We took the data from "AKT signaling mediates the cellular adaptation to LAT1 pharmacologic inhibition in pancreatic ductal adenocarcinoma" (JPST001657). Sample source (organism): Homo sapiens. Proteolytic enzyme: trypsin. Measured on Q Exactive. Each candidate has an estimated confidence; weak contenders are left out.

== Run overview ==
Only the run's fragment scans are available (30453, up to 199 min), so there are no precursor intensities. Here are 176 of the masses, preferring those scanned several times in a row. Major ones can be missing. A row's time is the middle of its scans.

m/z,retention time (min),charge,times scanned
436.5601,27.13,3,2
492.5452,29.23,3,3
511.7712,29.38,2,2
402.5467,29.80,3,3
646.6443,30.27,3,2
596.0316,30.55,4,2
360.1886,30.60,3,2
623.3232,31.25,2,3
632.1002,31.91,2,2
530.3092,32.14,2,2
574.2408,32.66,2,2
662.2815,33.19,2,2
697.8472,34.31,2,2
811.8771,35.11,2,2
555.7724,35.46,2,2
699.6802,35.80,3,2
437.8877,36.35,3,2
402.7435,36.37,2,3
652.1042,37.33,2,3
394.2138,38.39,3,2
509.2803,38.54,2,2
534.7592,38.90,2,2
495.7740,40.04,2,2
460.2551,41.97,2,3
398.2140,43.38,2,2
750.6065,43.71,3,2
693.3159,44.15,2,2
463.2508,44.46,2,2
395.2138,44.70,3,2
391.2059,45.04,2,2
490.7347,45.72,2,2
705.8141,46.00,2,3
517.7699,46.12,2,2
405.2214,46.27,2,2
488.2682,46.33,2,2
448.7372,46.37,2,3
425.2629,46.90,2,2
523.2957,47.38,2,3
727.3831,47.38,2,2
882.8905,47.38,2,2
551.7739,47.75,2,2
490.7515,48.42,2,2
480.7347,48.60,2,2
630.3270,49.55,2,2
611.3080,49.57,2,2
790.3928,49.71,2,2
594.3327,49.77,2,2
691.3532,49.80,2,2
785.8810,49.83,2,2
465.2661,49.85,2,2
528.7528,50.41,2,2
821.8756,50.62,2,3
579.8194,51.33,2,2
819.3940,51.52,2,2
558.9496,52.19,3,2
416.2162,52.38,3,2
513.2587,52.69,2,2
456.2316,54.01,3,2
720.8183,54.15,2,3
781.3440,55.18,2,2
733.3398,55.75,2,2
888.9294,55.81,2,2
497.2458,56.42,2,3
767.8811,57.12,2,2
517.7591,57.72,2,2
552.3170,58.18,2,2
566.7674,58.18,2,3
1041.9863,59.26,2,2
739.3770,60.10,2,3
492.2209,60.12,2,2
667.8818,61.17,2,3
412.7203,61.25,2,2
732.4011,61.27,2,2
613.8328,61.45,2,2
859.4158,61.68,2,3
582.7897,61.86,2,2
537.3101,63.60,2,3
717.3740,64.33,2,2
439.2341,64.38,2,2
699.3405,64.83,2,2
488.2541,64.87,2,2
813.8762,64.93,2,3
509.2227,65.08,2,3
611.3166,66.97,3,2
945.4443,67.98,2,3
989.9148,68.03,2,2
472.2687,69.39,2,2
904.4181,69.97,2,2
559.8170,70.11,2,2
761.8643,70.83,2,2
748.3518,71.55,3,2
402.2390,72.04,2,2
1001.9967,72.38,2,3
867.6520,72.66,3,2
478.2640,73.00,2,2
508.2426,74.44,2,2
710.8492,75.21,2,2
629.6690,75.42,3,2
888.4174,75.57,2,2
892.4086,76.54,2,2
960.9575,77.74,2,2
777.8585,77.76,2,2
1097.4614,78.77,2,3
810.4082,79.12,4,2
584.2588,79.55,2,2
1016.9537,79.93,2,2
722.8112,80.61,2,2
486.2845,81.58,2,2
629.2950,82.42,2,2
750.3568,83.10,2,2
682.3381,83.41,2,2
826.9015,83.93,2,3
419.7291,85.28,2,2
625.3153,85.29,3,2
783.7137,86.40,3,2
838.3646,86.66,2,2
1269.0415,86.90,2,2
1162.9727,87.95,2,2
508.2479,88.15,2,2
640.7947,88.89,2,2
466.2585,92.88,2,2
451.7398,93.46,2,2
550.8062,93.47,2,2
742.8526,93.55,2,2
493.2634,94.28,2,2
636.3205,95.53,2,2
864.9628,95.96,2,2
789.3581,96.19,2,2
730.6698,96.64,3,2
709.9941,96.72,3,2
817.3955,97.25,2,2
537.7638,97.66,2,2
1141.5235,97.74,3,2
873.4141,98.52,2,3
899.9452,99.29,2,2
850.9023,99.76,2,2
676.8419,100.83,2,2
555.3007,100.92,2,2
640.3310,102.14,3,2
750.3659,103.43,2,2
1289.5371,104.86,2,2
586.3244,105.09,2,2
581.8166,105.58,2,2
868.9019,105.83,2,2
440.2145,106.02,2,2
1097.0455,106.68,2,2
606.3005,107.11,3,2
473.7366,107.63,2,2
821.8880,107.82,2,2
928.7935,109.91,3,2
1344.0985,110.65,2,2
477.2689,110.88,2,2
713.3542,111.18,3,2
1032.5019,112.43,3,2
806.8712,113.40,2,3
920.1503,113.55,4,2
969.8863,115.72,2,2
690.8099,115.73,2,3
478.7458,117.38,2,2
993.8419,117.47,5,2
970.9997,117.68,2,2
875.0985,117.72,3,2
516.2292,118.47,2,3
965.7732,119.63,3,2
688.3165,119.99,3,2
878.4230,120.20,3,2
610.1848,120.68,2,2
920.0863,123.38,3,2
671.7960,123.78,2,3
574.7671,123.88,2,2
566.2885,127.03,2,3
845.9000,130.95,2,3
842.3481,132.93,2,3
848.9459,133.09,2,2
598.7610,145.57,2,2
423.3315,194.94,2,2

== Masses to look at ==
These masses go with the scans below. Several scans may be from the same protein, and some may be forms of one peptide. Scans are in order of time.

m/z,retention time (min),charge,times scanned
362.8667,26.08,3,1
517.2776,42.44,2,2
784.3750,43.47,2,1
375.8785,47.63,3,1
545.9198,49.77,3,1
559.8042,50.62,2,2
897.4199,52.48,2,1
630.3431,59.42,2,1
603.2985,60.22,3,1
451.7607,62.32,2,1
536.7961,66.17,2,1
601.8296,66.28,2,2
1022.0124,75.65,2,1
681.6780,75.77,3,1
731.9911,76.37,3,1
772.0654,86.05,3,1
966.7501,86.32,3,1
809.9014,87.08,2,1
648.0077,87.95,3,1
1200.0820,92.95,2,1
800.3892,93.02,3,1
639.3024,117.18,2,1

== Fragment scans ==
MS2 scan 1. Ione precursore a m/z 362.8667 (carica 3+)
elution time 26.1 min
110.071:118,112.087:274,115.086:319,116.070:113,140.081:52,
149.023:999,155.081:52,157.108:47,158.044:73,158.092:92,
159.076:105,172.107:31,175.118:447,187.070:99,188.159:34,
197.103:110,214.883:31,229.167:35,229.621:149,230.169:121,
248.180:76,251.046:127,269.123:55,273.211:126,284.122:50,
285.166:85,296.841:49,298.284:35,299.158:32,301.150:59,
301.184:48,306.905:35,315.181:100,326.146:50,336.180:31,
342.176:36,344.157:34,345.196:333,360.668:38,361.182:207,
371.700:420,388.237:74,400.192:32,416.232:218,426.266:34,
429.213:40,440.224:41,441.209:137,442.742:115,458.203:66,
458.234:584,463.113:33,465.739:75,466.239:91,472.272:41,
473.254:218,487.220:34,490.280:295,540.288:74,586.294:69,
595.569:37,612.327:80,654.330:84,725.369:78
Possible sequences:
  [TMT6plex]-DAGRPGER (0.99)
Source protein: 182 kDa tankyrase-1-binding protein (TNKS1BP1, Q9C0C2)
Ions assigned: 175.118 y(1), 361.182 y(3), 458.234 y(4), 229.621 y(4)²⁺, 336.180 y(6)²⁺, 371.700 y(7)²⁺, 345.196 b(1), 416.232 b(2), 473.254 b(3), 315.181 b(4)²⁺, 157.108 y(1)-H2O, 158.092 y(1)-NH3, 344.157 y(3)-NH3, 440.224 y(4)-H2O, 441.209 y(4)-NH3, 299.158 y(5)-NH3²⁺, 654.330 y(6)-NH3, 725.369 y(7)-NH3, 612.327 b(4)-NH3, 388.237 a(2), 155.081 internal PG, 159.076 internal GE-CO, 187.070 internal GE, 284.122 internal PGE, 285.166 internal AGR, 112.087 imm. R-NH3, 230.169 cleaved tag

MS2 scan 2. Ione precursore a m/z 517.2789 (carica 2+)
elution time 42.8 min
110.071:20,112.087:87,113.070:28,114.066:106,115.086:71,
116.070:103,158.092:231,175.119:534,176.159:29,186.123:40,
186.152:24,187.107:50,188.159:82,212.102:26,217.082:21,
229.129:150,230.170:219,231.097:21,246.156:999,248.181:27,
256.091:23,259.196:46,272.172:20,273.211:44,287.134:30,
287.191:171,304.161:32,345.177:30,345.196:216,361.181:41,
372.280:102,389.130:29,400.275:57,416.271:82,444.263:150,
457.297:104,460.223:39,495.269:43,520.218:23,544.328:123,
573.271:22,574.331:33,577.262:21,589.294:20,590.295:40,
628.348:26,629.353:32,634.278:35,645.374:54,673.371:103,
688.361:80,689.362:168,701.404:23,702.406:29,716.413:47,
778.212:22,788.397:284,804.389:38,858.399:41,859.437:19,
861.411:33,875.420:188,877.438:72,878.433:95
Possible sequences:
  [TMT6plex]-GIGSEDAR (0.99)
Source protein: Craniofacial development protein 1 (CFDP1, Q9UEE9)
Ions assigned: 175.119 y(1), 246.156 y(2), 361.181 y(3), 577.262 y(5), 634.278 y(6), 287.191 b(1), 400.275 b(2), 457.297 b(3), 544.328 b(4), 673.371 b(5), 788.397 b(6), 859.437 b(7), 158.092 y(1)-NH3, 229.129 y(2)-NH3, 259.196 a(1), 372.280 a(2), 645.374 a(5), 217.082 internal SE, 389.130 internal GSED, 112.087 imm. R-NH3, 230.170 cleaved tag

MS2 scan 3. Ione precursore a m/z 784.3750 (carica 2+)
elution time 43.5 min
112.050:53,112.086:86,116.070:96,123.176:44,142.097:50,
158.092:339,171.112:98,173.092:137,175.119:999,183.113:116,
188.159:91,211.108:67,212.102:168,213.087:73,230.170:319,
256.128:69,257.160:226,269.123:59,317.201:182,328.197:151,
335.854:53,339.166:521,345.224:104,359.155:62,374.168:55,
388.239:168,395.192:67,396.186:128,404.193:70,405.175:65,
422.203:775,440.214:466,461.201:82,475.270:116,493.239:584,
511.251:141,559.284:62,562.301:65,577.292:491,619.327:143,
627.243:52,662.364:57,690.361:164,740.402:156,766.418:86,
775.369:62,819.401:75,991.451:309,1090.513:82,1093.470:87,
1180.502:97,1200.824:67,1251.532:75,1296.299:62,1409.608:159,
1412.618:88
Possible sequences:
  [TMT6plex]-SASSGAEGDVSSER (0.99)
Source protein: D-aminoacyl-tRNA deacylase 1 (DTD1, Q8TEA8)
Ions assigned: 175.119 y(1), 577.292 y(5), 1093.470 y(11), 1180.502 y(12), 1251.532 y(13), 317.201 b(1), 388.239 b(2), 475.270 b(3), 562.301 b(4), 619.327 b(5), 690.361 b(6), 819.401 b(7), 991.451 b(9), 1090.513 b(10), 158.092 y(1)-NH3, 374.168 y(3)-NH3, 461.201 y(4)-NH3, 559.284 y(5)-H2O, 662.364 a(6), 775.369 prec-H2O²⁺, 359.155 internal GDVS, 112.086 imm. R-NH3, 230.170 cleaved tag

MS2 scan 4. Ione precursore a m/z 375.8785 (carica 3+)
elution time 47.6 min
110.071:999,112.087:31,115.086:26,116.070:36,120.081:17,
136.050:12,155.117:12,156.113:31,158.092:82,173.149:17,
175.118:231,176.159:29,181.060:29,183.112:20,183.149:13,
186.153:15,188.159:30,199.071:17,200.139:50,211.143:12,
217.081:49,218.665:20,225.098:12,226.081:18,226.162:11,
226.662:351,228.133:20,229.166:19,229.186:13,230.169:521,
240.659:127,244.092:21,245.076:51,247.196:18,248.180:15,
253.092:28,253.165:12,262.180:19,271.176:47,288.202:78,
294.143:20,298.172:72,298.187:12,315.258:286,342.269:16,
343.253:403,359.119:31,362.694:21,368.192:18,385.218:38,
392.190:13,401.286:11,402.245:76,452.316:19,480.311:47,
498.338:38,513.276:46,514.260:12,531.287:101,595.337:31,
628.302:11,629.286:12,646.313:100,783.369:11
Possible sequences:
  [TMT6plex]-IHDENLR (0.99)
Source protein: Luc7-like protein 3 (LUC7L3, O95232)
Ions assigned: 175.118 y(1), 288.202 y(2), 402.245 y(3), 531.287 y(4), 646.313 y(5), 783.369 y(6), 392.190 y(6)²⁺, 343.253 b(1), 480.311 b(2), 240.659 b(2)²⁺, 595.337 b(3), 298.172 b(3)²⁺, 362.694 b(4)²⁺, 158.092 y(1)-NH3, 271.176 y(2)-NH3, 385.218 y(3)-NH3, 513.276 y(4)-H2O, 514.260 y(4)-NH3, 628.302 y(5)-H2O, 629.286 y(5)-NH3, 315.258 a(1), 452.316 a(2), 200.139 internal NL-CO, 217.081 internal DE-CO, 225.098 internal HD-CO, 226.081 internal EN-H2O, 228.133 internal NL, 244.092 internal EN, 245.076 internal DE, 253.092 internal HD, 359.119 internal DEN, 110.071 imm. H, 112.087 imm. R-NH3, 230.169 cleaved tag

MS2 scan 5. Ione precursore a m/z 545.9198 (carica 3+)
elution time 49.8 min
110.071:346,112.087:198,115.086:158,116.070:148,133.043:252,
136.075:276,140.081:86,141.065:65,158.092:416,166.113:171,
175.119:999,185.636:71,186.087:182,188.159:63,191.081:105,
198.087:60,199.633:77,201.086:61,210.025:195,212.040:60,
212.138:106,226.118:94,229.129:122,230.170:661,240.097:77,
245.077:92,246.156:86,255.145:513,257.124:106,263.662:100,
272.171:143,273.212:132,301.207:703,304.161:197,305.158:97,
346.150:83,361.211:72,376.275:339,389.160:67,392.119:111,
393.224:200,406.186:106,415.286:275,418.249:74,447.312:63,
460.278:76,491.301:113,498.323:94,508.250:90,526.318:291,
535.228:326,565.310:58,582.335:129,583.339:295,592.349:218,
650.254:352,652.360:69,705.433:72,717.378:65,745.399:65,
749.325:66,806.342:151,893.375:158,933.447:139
Possible sequences:
  [TMT6plex]-APQGC[Carbamidomethyl]SGVDEC[Carbamidomethyl]AR (0.99)
Source protein: Pre-B-cell leukemia transcription factor-interacting protein 1 (PBXIP1, Q96AQ6)
Ions assigned: 175.119 y(1), 246.156 y(2), 406.186 y(3), 535.228 y(4), 650.254 y(5), 749.325 y(6), 806.342 y(7), 893.375 y(8), 301.207 b(1), 526.318 b(3), 583.339 b(4), 158.092 y(1)-NH3, 229.129 y(2)-NH3, 389.160 y(3)-NH3, 273.212 a(1), 498.323 a(3), 112.087 imm. R-NH3, 133.043 imm. C(cam), 230.170 cleaved tag

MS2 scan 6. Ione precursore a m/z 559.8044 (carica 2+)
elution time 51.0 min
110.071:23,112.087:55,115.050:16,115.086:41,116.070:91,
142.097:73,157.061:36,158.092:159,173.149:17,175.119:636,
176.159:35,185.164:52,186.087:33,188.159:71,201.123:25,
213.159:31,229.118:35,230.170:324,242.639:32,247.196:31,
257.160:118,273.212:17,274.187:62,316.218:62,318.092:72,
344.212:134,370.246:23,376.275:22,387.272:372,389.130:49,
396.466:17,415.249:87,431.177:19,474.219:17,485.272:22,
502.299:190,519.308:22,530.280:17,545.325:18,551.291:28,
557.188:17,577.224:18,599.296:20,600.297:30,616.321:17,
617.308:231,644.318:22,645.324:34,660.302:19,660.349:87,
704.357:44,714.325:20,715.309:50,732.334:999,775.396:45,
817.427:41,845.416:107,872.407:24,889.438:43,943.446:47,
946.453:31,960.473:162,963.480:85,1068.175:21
Possible sequences:
  [TMT6plex]-NASN[Deamidated]DIVR (0.99)
Source protein: 26S proteasome non-ATPase regulatory subunit 1 (PSMD1, Q99460)
Ions assigned: 175.119 y(1), 274.187 y(2), 387.272 y(3), 502.299 y(4), 704.357 y(6), 775.396 y(7), 344.212 b(1), 415.249 b(2), 617.308 b(4), 732.334 b(5), 845.416 b(6), 158.092 y(1)-NH3, 257.160 y(2)-NH3, 370.246 y(3)-NH3, 485.272 y(4)-NH3, 600.297 y(5)-NH3, 599.296 b(4)-H2O, 714.325 b(5)-H2O, 715.309 b(5)-NH3, 316.218 a(1), 817.427 a(6), 551.291 prec-NH3²⁺, 185.164 internal IV-CO, 201.123 internal DI-CO, 213.159 internal IV, 229.118 internal DI, 318.092 internal SN[Deamidated]D, 389.130 internal ASN[Deamidated]D, 431.177 internal SN[Deamidated]DI, 112.087 imm. R-NH3, 230.170 cleaved tag

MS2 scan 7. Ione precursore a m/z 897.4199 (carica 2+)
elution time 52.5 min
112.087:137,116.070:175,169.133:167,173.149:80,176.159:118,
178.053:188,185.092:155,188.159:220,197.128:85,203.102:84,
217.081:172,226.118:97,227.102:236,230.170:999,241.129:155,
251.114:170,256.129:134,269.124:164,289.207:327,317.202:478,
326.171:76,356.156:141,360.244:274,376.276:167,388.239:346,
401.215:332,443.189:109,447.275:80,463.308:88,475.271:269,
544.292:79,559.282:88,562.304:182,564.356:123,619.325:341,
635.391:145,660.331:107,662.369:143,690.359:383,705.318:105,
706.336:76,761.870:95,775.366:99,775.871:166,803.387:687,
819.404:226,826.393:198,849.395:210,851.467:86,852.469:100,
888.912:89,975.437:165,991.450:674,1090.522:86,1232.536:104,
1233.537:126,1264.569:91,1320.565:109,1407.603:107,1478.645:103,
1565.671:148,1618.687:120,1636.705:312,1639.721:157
Against scan 3, this peptide measures about 226.09 Da heavier. The peaks in common include that scan's b(2), b(3), b(4), b(5), b(6), b(7), b(9) and b(10). Shifted by that mass: that scan's y(1) to 401.215 (y(3) here), y(5) to 803.387 (y(7) here).
Possible sequences:
  [TMT6plex]-SASSGAEGDVSSEREP (0.99)
Source protein: D-aminoacyl-tRNA deacylase 1 (DTD1, Q8TEA8)
Ions assigned: 116.070 y(1), 401.215 y(3), 803.387 y(7), 975.437 y(9), 1232.536 y(12), 317.202 b(1), 388.239 b(2), 475.271 b(3), 562.304 b(4), 619.325 b(5), 690.359 b(6), 819.404 b(7), 991.450 b(9), 1090.522 b(10), 775.366 b(14)²⁺, 227.102 y(2)-H2O, 544.292 b(4)-H2O, 289.207 a(1), 360.244 a(2), 447.275 a(3), 662.369 a(6), 888.912 prec-NH3²⁺, 217.081 internal SE, 112.087 imm. R-NH3, 230.170 cleaved tag, 775.871 b(14)²⁺+i, 1233.537 y(12)+i

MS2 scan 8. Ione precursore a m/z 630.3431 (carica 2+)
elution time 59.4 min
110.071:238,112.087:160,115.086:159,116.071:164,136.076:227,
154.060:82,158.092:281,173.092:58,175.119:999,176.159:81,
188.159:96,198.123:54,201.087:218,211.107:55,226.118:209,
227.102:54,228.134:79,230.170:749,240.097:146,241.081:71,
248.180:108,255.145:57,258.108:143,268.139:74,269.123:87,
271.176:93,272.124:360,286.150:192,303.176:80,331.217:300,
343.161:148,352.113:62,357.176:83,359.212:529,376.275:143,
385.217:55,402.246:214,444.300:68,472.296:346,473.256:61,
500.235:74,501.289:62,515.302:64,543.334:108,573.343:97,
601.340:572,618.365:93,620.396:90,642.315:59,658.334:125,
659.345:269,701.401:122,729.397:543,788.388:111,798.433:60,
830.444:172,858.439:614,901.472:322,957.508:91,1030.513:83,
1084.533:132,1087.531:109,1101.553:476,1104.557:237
Possible sequences:
  [TMT6plex]-ELEQEVQR (0.99)
Source protein: tRNA pseudouridine(38/39) synthase (PUS3, Q9BZE2)
Ions assigned: 175.119 y(1), 303.176 y(2), 402.246 y(3), 659.345 y(5), 788.388 y(6), 901.472 y(7), 359.212 b(1), 472.296 b(2), 601.340 b(3), 729.397 b(4), 858.439 b(5), 957.508 b(6), 158.092 y(1)-NH3, 286.150 y(2)-NH3, 385.217 y(3)-NH3, 642.315 y(5)-NH3, 331.217 a(1), 444.300 a(2), 573.343 a(3), 701.401 a(4), 830.444 a(5), 228.134 internal VQ, 240.097 internal EQ-H2O, 258.108 internal EQ, 357.176 internal QEV, 500.235 internal LEQE, 112.087 imm. R-NH3, 230.170 cleaved tag

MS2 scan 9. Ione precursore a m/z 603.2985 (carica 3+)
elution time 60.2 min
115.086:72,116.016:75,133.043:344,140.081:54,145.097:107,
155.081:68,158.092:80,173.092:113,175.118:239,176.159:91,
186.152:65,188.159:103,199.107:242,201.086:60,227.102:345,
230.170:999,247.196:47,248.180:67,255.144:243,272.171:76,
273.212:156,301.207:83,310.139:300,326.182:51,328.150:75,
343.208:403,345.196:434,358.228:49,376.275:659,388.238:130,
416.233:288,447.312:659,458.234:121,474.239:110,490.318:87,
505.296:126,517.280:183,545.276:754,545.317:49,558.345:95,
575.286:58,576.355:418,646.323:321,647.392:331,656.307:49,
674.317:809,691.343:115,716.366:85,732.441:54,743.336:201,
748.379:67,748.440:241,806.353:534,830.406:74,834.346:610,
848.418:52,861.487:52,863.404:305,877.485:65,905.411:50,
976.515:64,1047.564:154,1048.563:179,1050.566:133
Possible sequences:
  [TMT6plex]-DAEEC[Carbamidomethyl]PETAEAK[TMT6plex] (0.99)
Source protein: Serine/threonine-protein phosphatase 6 regulatory subunit 3 (PPP6R3, Q5H9R7)
Ions assigned: 376.275 y(1), 447.312 y(2), 576.355 y(3), 647.392 y(4), 748.440 y(5), 877.485 y(6), 345.196 b(1), 416.233 b(2), 545.276 b(3), 674.317 b(4), 834.346 b(5), 558.345 y(3)-H2O, 656.307 b(4)-H2O, 388.238 a(2), 517.280 a(3), 646.323 a(4), 806.353 a(5), 145.097 internal TA-CO, 155.081 internal TA-H2O, 173.092 internal TA, 199.107 internal PE-CO, 201.086 internal AE, 227.102 internal PE, 310.139 internal PET-H2O, 328.150 internal PET, 133.043 imm. C(cam), 230.170 cleaved tag

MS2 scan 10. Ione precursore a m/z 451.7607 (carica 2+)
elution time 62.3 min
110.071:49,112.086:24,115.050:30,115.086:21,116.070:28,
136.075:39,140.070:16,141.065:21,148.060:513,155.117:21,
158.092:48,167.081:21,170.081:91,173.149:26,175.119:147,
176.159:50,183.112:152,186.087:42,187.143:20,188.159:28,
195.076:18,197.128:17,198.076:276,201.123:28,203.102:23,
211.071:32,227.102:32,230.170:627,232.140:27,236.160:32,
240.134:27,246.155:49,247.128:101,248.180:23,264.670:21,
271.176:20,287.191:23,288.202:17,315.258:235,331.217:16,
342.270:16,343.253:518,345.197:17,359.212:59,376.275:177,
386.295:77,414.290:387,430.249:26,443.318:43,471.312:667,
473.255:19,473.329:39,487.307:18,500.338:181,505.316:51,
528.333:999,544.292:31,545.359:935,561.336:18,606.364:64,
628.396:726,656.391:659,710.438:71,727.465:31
Possible sequences:
  [TMT6plex]-LAGGQVE (0.99)
Source protein: Alpha-endosulfine (ENSA, O43768)
Ions assigned: 148.060 y(1), 247.128 y(2), 343.253 b(1), 414.290 b(2), 471.312 b(3), 528.333 b(4), 656.391 b(5), 315.258 a(1), 386.295 a(2), 443.318 a(3), 500.338 a(4), 628.396 a(5), 115.050 internal GG, 158.092 internal GQ-CO, 186.087 internal GQ, 230.170 cleaved tag

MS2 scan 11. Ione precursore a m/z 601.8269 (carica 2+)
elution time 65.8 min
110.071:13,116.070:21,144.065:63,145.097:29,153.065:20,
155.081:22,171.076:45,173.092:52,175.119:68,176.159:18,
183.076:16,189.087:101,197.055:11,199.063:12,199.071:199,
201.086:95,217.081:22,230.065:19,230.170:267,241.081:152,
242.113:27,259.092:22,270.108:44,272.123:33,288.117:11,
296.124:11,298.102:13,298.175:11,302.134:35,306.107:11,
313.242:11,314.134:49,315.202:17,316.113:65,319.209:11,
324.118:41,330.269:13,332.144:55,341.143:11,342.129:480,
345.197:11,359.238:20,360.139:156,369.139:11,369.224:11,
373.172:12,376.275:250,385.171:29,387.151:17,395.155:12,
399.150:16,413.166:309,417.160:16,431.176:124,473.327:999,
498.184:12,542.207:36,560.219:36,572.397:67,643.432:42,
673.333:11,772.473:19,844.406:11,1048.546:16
Possible sequences:
  [Acetyl]-TDTAEAVPK[TMT6plex] (0.99)
Source protein: RNA guanine-N7 methyltransferase activating subunit (RAMAC, Q9BTL3)
Ions assigned: 376.275 y(1), 473.327 y(2), 572.397 y(3), 643.432 y(4), 772.473 y(5), 144.065 b(1), 259.092 b(2), 360.139 b(3), 431.176 b(4), 560.219 b(5), 241.081 b(2)-H2O, 342.129 b(3)-H2O, 413.166 b(4)-H2O, 542.207 b(5)-H2O, 116.070 a(1), 332.144 a(3), 145.097 internal TA-CO, 155.081 internal TA-H2O, 173.092 internal TA, 183.076 internal AE-H2O, 189.087 internal DT-CO, 199.071 internal DT-H2O, 201.086 internal AE, 217.081 internal DT, 270.108 internal DTA-H2O, 272.123 internal AEA, 288.117 internal DTA, 302.134 internal TAE, 373.172 internal TAEA, 417.160 internal DTAE, 230.170 cleaved tag

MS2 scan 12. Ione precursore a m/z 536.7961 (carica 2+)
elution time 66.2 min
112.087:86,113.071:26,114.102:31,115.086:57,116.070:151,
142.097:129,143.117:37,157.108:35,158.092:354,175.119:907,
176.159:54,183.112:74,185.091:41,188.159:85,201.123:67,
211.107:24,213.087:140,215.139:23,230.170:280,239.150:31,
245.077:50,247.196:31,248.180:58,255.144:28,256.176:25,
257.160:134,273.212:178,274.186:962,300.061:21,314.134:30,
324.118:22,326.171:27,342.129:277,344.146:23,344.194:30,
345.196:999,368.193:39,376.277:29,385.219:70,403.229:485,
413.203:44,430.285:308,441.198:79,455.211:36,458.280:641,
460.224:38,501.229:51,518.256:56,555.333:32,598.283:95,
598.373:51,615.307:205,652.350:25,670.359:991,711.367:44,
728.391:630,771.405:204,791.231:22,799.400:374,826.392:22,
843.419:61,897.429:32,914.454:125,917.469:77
Possible sequences:
  [TMT6plex]-DLPDEVR (0.99)
Source protein: Serine/threonine-protein phosphatase 6 regulatory subunit 3 (PPP6R3, Q5H9R7)
Ions assigned: 175.119 y(1), 274.186 y(2), 403.229 y(3), 518.256 y(4), 615.307 y(5), 728.391 y(6), 345.196 b(1), 458.280 b(2), 555.333 b(3), 670.359 b(4), 799.400 b(5), 157.108 y(1)-H2O, 158.092 y(1)-NH3, 256.176 y(2)-H2O, 257.160 y(2)-NH3, 385.219 y(3)-H2O, 501.229 y(4)-NH3, 598.283 y(5)-NH3, 711.367 y(6)-NH3, 652.350 b(4)-H2O, 430.285 a(2), 771.405 a(5), 185.091 internal PD-CO, 213.087 internal PD, 245.077 internal DE, 324.118 internal PDE-H2O, 326.171 internal LPD, 342.129 internal PDE, 344.146 internal DEV, 441.198 internal PDEV, 455.211 internal LPDE, 112.087 imm. R-NH3, 230.170 cleaved tag

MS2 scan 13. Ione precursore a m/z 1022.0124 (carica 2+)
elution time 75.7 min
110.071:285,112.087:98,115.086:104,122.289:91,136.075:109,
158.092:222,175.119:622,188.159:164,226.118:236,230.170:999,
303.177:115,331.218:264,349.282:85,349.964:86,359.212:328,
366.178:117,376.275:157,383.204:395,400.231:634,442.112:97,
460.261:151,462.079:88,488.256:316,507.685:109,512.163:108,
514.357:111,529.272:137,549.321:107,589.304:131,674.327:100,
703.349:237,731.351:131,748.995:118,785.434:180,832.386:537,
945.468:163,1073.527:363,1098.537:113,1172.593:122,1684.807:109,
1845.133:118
Possible sequences:
  [TMT6plex]-EETNEIQVVNEEPQR (0.99)
Source protein: Golgi membrane protein 1 (GOLM1, Q8NBJ4)
Ions assigned: 175.119 y(1), 303.177 y(2), 400.231 y(3), 529.272 y(4), 1098.537 y(9), 1684.807 y(14), 359.212 b(1), 488.256 b(2), 589.304 b(3), 703.349 b(4), 832.386 b(5), 945.468 b(6), 1073.527 b(7), 1172.593 b(8), 158.092 y(1)-NH3, 383.204 y(3)-NH3, 331.218 a(1), 460.261 a(2), 226.118 internal PQ, 112.087 imm. R-NH3, 230.170 cleaved tag

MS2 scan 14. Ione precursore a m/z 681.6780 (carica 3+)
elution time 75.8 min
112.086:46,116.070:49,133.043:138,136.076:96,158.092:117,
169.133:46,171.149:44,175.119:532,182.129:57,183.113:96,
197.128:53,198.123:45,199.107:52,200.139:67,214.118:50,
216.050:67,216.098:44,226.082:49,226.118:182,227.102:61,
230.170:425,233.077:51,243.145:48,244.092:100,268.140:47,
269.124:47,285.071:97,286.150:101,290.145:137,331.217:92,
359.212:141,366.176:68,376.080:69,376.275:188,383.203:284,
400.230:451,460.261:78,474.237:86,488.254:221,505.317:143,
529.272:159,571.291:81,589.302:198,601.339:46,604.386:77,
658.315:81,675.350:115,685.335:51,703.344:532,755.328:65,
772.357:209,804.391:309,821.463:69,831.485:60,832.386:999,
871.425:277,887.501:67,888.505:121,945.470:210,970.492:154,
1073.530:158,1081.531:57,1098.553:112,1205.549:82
The same neutral mass as scan 13, in a different charge state and at about the same time. The peaks in common include scan 13's b(4), b(5), b(6), b(7), y(1), y(3), y(4) and y(9).
Possible sequences:
  [TMT6plex]-EETNEIQVVNEEPQR (0.99)
Source protein: Golgi membrane protein 1 (GOLM1, Q8NBJ4)
Ions assigned: 175.119 y(1), 400.230 y(3), 529.272 y(4), 658.315 y(5), 772.357 y(6), 871.425 y(7), 970.492 y(8), 1098.553 y(9), 359.212 b(1), 488.254 b(2), 589.302 b(3), 703.344 b(4), 832.386 b(5), 945.470 b(6), 1073.530 b(7), 158.092 y(1)-NH3, 286.150 y(2)-NH3, 383.203 y(3)-NH3, 755.328 y(6)-NH3, 1081.531 y(9)-NH3, 571.291 b(3)-H2O, 685.335 b(4)-H2O, 331.217 a(1), 460.261 a(2), 675.350 a(4), 804.391 a(5), 198.123 internal PQ-CO, 199.107 internal EP-CO, 214.118 internal VN, 216.098 internal TN, 226.082 internal NE-H2O, 226.118 internal PQ, 227.102 internal EP, 244.092 internal NE, 112.086 imm. R-NH3, 230.170 cleaved tag

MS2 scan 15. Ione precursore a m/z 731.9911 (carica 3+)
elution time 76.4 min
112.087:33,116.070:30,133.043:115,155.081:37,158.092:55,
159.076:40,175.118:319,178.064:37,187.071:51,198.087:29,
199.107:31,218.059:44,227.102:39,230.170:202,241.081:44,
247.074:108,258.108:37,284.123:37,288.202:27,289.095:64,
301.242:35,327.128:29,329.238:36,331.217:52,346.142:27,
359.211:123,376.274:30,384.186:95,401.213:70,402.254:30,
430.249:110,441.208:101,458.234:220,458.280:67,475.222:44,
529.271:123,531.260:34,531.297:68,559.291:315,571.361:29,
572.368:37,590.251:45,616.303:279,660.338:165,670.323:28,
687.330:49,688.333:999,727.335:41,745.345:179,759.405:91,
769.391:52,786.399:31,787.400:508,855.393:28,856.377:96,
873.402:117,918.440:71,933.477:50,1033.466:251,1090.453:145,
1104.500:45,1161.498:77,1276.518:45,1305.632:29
Possible sequences:
  [TMT6plex]-EAEEVMDAGC[Carbamidomethyl]QESAGPER (0.99)
Source protein: Ribonucleases P/MRP protein subunit POP1 (POP1, Q99575)
Ions assigned: 175.118 y(1), 401.213 y(3), 458.234 y(4), 529.271 y(5), 616.303 y(6), 745.345 y(7), 873.402 y(8), 1090.453 y(10), 1161.498 y(11), 1276.518 y(12), 359.211 b(1), 430.249 b(2), 559.291 b(3), 688.333 b(4), 787.400 b(5), 918.440 b(6), 1033.466 b(7), 1104.500 b(8), 158.092 y(1)-NH3, 384.186 y(3)-NH3, 441.208 y(4)-NH3, 727.335 y(7)-H2O, 855.393 y(8)-H2O, 856.377 y(8)-NH3, 670.323 b(4)-H2O, 769.391 b(5)-H2O, 331.217 a(1), 402.254 a(2), 531.297 a(3), 660.338 a(4), 759.405 a(5), 155.081 internal GP, 159.076 internal SA, 187.071 internal DA, 199.107 internal PE-CO, 218.059 internal GC[Carbamidomethyl], 227.102 internal PE, 247.074 internal MD, 258.108 internal QE, 284.123 internal GPE, 289.095 internal C[Carbamidomethyl]Q, 346.142 internal VMD, 112.087 imm. R-NH3, 133.043 imm. C(cam), 230.170 cleaved tag

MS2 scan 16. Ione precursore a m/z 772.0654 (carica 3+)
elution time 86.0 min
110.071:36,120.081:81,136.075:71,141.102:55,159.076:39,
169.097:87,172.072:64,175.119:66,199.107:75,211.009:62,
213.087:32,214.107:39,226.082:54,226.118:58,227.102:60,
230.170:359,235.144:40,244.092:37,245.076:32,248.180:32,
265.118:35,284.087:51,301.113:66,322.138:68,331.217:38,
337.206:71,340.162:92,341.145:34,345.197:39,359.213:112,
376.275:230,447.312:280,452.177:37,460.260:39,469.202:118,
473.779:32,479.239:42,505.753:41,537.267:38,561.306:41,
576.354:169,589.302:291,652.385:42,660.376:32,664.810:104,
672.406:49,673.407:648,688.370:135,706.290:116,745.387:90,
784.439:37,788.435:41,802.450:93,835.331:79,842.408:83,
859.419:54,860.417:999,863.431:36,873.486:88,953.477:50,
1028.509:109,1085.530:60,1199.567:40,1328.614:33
Possible sequences:
  [TMT6plex]-ETEVGDPAGNELAEPEAK[TMT6plex] (0.99)
Source protein: tRNA-dihydrouridine(47) synthase [NAD(P)(+)]-like (DUS3L, Q96G46)
Ions assigned: 376.275 y(1), 447.312 y(2), 576.354 y(3), 673.407 y(4), 337.206 y(4)²⁺, 802.450 y(5), 873.486 y(6), 359.213 b(1), 460.260 b(2), 589.302 b(3), 688.370 b(4), 745.387 b(5), 860.417 b(6), 1028.509 b(8), 1085.530 b(9), 1199.567 b(10), 1328.614 b(11), 784.439 y(5)-H2O, 842.408 b(6)-H2O, 331.217 a(1), 561.306 a(3), 660.376 a(4), 141.102 internal PA-CO, 169.097 internal PA, 172.072 internal GN, 199.107 internal EP-CO, 213.087 internal DP, 226.082 internal NE-H2O, 226.118 internal PAG, 227.102 internal EP, 244.092 internal NE, 301.113 internal GNE, 340.162 internal PAGN, 341.145 internal GDPA, 469.202 internal PAGNE, 230.170 cleaved tag

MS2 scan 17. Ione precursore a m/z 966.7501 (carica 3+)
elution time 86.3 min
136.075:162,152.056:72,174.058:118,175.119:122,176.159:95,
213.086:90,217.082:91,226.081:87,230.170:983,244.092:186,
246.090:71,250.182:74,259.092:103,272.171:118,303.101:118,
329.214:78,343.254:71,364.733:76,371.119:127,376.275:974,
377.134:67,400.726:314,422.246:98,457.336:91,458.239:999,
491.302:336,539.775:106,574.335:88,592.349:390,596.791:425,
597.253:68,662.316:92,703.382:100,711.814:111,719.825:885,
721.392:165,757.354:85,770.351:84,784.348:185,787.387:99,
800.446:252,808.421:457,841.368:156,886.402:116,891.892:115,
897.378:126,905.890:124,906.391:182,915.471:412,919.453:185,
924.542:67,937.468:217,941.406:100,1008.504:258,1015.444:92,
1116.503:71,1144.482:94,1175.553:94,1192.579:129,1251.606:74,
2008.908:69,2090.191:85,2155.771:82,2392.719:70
Possible sequences:
  [TMT6plex]-LRGEDDYNMDENEAES[Phospho]ETDK[TMT6plex] (0.99)
Source protein: Golgi membrane protein 1 (GOLM1, Q8NBJ4)
Ions assigned: 376.275 y(1), 491.302 y(2), 592.349 y(3), 721.392 y(4), 343.254 b(1), 250.182 b(2)²⁺, 800.446 b(5), 400.726 b(5)²⁺, 915.471 b(6), 458.239 b(6)²⁺, 539.775 b(7)²⁺, 1192.579 b(8), 596.791 b(8)²⁺, 662.316 b(9)²⁺, 719.825 b(10)²⁺, 784.348 b(11)²⁺, 841.368 b(12)²⁺, 905.890 b(13)²⁺, 941.406 b(14)²⁺, 574.335 y(3)-H2O, 703.382 y(4)-H2O, 919.453 y(6)-H3PO4, 1175.553 b(8)-NH3, 897.378 b(13)-NH3²⁺, 217.082 internal TD, 226.081 internal EN-H2O, 244.092 internal EN, 246.090 internal NM, 136.075 imm. Y, 230.170 cleaved tag, 906.391 b(13)²⁺+i

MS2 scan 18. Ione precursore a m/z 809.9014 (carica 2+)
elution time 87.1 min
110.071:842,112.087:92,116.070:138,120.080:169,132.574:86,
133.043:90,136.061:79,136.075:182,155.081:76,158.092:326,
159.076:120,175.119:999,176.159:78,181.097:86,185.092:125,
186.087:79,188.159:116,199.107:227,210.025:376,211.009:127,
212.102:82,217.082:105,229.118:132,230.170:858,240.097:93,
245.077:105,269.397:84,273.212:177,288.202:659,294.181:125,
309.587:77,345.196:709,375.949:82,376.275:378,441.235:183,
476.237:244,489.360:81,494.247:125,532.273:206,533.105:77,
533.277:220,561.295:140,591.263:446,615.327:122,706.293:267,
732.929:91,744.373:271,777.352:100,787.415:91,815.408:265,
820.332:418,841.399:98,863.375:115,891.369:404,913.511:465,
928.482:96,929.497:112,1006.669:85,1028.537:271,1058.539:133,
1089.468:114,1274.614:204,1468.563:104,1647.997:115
Possible sequences:
  [TMT6plex]-DMN[Deamidated]DNAPTIEIR (0.99)
Source protein: Isoform 2 of Protocadherin-1 (PCDH1, Q08174-2) (or a close relative)
Ions assigned: 175.119 y(1), 288.202 y(2), 913.511 y(8), 1028.537 y(9), 345.196 b(1), 476.237 b(2), 591.263 b(3), 706.293 b(4), 820.332 b(5), 891.369 b(6), 1089.468 b(8), 158.092 y(1)-NH3, 863.375 a(6), 181.097 internal PT-H2O, 186.087 internal NA, 199.107 internal PT, 441.235 internal PTIE, 112.087 imm. R-NH3, 230.170 cleaved tag

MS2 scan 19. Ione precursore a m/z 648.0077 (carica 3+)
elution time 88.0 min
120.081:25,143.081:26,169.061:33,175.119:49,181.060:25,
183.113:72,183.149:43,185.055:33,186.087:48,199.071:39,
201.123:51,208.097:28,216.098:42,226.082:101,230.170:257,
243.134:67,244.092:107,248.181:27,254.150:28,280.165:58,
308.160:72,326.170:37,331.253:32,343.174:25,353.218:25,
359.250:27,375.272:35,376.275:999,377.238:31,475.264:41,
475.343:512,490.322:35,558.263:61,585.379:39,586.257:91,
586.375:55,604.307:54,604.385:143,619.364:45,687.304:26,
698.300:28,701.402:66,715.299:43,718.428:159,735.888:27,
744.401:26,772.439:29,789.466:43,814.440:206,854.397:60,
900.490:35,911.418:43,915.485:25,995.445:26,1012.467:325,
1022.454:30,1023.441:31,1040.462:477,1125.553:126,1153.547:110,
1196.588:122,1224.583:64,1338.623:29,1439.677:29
Possible sequences: none found

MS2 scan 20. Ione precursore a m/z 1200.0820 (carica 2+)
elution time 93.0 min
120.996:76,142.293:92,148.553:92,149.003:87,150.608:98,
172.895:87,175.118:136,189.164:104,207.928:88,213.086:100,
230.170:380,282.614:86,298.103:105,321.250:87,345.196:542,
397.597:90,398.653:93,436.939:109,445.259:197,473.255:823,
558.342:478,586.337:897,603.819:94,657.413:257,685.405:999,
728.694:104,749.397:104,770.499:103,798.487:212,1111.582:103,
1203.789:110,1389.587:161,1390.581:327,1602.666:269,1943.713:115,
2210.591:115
Possible sequences:
  [TMT6plex]-DQLVIPDGQEEEQEAAGEGR (0.90)
Source protein: Golgi membrane protein 1 (GOLM1, Q8NBJ4)
Ions assigned: 175.118 y(1), 1389.587 y(13), 345.196 b(1), 473.255 b(2), 586.337 b(3), 685.405 b(4), 798.487 b(5), 445.259 a(2), 558.342 a(3), 657.413 a(4), 770.499 a(5), 213.086 internal PD, 230.170 cleaved tag

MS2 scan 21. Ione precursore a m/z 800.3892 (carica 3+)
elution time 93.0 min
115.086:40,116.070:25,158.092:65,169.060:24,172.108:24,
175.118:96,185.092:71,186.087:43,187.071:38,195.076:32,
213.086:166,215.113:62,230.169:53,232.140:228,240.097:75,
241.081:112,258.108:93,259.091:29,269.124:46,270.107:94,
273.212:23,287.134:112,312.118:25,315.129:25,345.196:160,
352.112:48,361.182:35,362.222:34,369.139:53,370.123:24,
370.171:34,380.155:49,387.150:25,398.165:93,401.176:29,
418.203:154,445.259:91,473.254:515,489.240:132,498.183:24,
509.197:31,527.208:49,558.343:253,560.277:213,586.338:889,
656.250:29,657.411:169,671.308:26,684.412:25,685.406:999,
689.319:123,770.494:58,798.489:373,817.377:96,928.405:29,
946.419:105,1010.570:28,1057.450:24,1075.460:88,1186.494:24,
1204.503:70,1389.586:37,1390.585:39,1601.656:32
Same neutral mass as scan 20, at another charge and at about the same time. Recurring here: scan 20's b(1), b(2), b(3), b(4), b(5), y(1) and y(13).
Possible sequences:
  [TMT6plex]-DQLVIPDGQEEEQEAAGEGR (0.99)
Source protein: Golgi membrane protein 1 (GOLM1, Q8NBJ4)
Ions assigned: 175.118 y(1), 232.140 y(2), 361.182 y(3), 418.203 y(4), 489.240 y(5), 560.277 y(6), 689.319 y(7), 817.377 y(8), 946.419 y(9), 1075.460 y(10), 1204.503 y(11), 1389.586 y(13), 1601.656 y(15), 345.196 b(1), 473.254 b(2), 586.338 b(3), 685.406 b(4), 798.489 b(5), 1010.570 b(7), 158.092 y(1)-NH3, 215.113 y(2)-NH3, 401.176 y(4)-NH3, 671.308 y(7)-H2O, 928.405 y(9)-H2O, 1057.450 y(10)-H2O, 1186.494 y(11)-H2O, 445.259 a(2), 558.343 a(3), 657.411 a(4), 770.494 a(5), 169.060 internal GE-H2O, 185.092 internal PD-CO, 186.087 internal GQ, 187.071 internal GE, 213.086 internal PD, 240.097 internal QE-H2O, 241.081 internal EE-H2O, 258.108 internal QE, 259.091 internal EE, 270.107 internal PDG, 315.129 internal GQE, 369.139 internal QEE-H2O, 387.150 internal QEE, 398.165 internal PDGQ, 527.208 internal PDGQE, 656.250 internal PDGQEE, 230.169 cleaved tag, 1390.585 y(13)+i

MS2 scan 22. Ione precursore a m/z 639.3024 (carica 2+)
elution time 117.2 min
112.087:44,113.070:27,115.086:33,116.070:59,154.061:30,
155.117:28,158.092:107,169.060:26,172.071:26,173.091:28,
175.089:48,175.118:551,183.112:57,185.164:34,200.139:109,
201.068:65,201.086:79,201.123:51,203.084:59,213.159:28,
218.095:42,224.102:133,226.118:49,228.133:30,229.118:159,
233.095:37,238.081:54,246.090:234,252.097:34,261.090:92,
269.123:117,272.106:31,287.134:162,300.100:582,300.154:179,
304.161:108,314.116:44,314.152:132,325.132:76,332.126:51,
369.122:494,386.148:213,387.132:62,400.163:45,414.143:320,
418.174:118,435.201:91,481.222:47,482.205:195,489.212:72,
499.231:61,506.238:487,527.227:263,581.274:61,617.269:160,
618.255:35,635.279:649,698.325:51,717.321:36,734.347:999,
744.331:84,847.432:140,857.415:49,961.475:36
Possible sequences: no confident match

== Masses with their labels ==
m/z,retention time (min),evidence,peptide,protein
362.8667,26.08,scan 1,[TMT6plex]-DAGRPGER,TNKS1BP1
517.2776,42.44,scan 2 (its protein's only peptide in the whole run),[TMT6plex]-GIGSEDAR,CFDP1 (rests on one peptide)
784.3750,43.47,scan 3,[TMT6plex]-SASSGAEGDVSSER,DTD1
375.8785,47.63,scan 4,[TMT6plex]-IHDENLR,LUC7L3
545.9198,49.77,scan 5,[TMT6plex]-APQGC[Carbamidomethyl]SGVDEC[Carbamidomethyl]AR,PBXIP1
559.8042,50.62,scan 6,[TMT6plex]-NASN[Deamidated]DIVR,PSMD1
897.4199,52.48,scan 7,[TMT6plex]-SASSGAEGDVSSEREP,DTD1
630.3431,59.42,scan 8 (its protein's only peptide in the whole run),[TMT6plex]-ELEQEVQR,PUS3 (rests on one peptide)
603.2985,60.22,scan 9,[TMT6plex]-DAEEC[Carbamidomethyl]PETAEAK[TMT6plex],PPP6R3
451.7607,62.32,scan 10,[TMT6plex]-LAGGQVE,ENSA
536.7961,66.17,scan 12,[TMT6plex]-DLPDEVR,PPP6R3
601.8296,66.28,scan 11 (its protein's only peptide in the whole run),[Acetyl]-TDTAEAVPK[TMT6plex],RAMAC (rests on one peptide)
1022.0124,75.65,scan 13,[TMT6plex]-EETNEIQVVNEEPQR,GOLM1
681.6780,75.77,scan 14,[TMT6plex]-EETNEIQVVNEEPQR,GOLM1
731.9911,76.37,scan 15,[TMT6plex]-EAEEVMDAGC[Carbamidomethyl]QESAGPER,POP1
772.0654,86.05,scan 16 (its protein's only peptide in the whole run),[TMT6plex]-ETEVGDPAGNELAEPEAK[TMT6plex],DUS3L (rests on one peptide)
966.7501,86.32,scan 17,[TMT6plex]-LRGEDDYNMDENEAES[Phospho]ETDK[TMT6plex],GOLM1
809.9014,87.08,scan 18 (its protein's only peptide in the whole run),[TMT6plex]-DMN[Deamidated]DNAPTIEIR,PCDH1 (or a close relative) (rests on one peptide)
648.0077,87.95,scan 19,unknown,-
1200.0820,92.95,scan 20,[TMT6plex]-DQLVIPDGQEEEQEAAGEGR,GOLM1
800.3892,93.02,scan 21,[TMT6plex]-DQLVIPDGQEEEQEAAGEGR,GOLM1
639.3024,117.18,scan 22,unknown,-

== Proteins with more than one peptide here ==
- Scans 3 and 7: 2 peptides of D-aminoacyl-tRNA deacylase 1 (DTD1, Q8TEA8). These scans cover residues 194-209 of its 209 residues.
- Scans 9 and 12: 2 peptides of Serine/threonine-protein phosphatase 6 regulatory subunit 3 (PPP6R3, Q5H9R7). These scans cover residues 487-493 and 832-843 of its 873 residues.
- Scans 13, 14, 17, 20 and 21: 3 peptides of Golgi membrane protein 1 (GOLM1, Q8NBJ4). These scans cover residues 253-267, 321-340 and 345-364 of its 401 residues.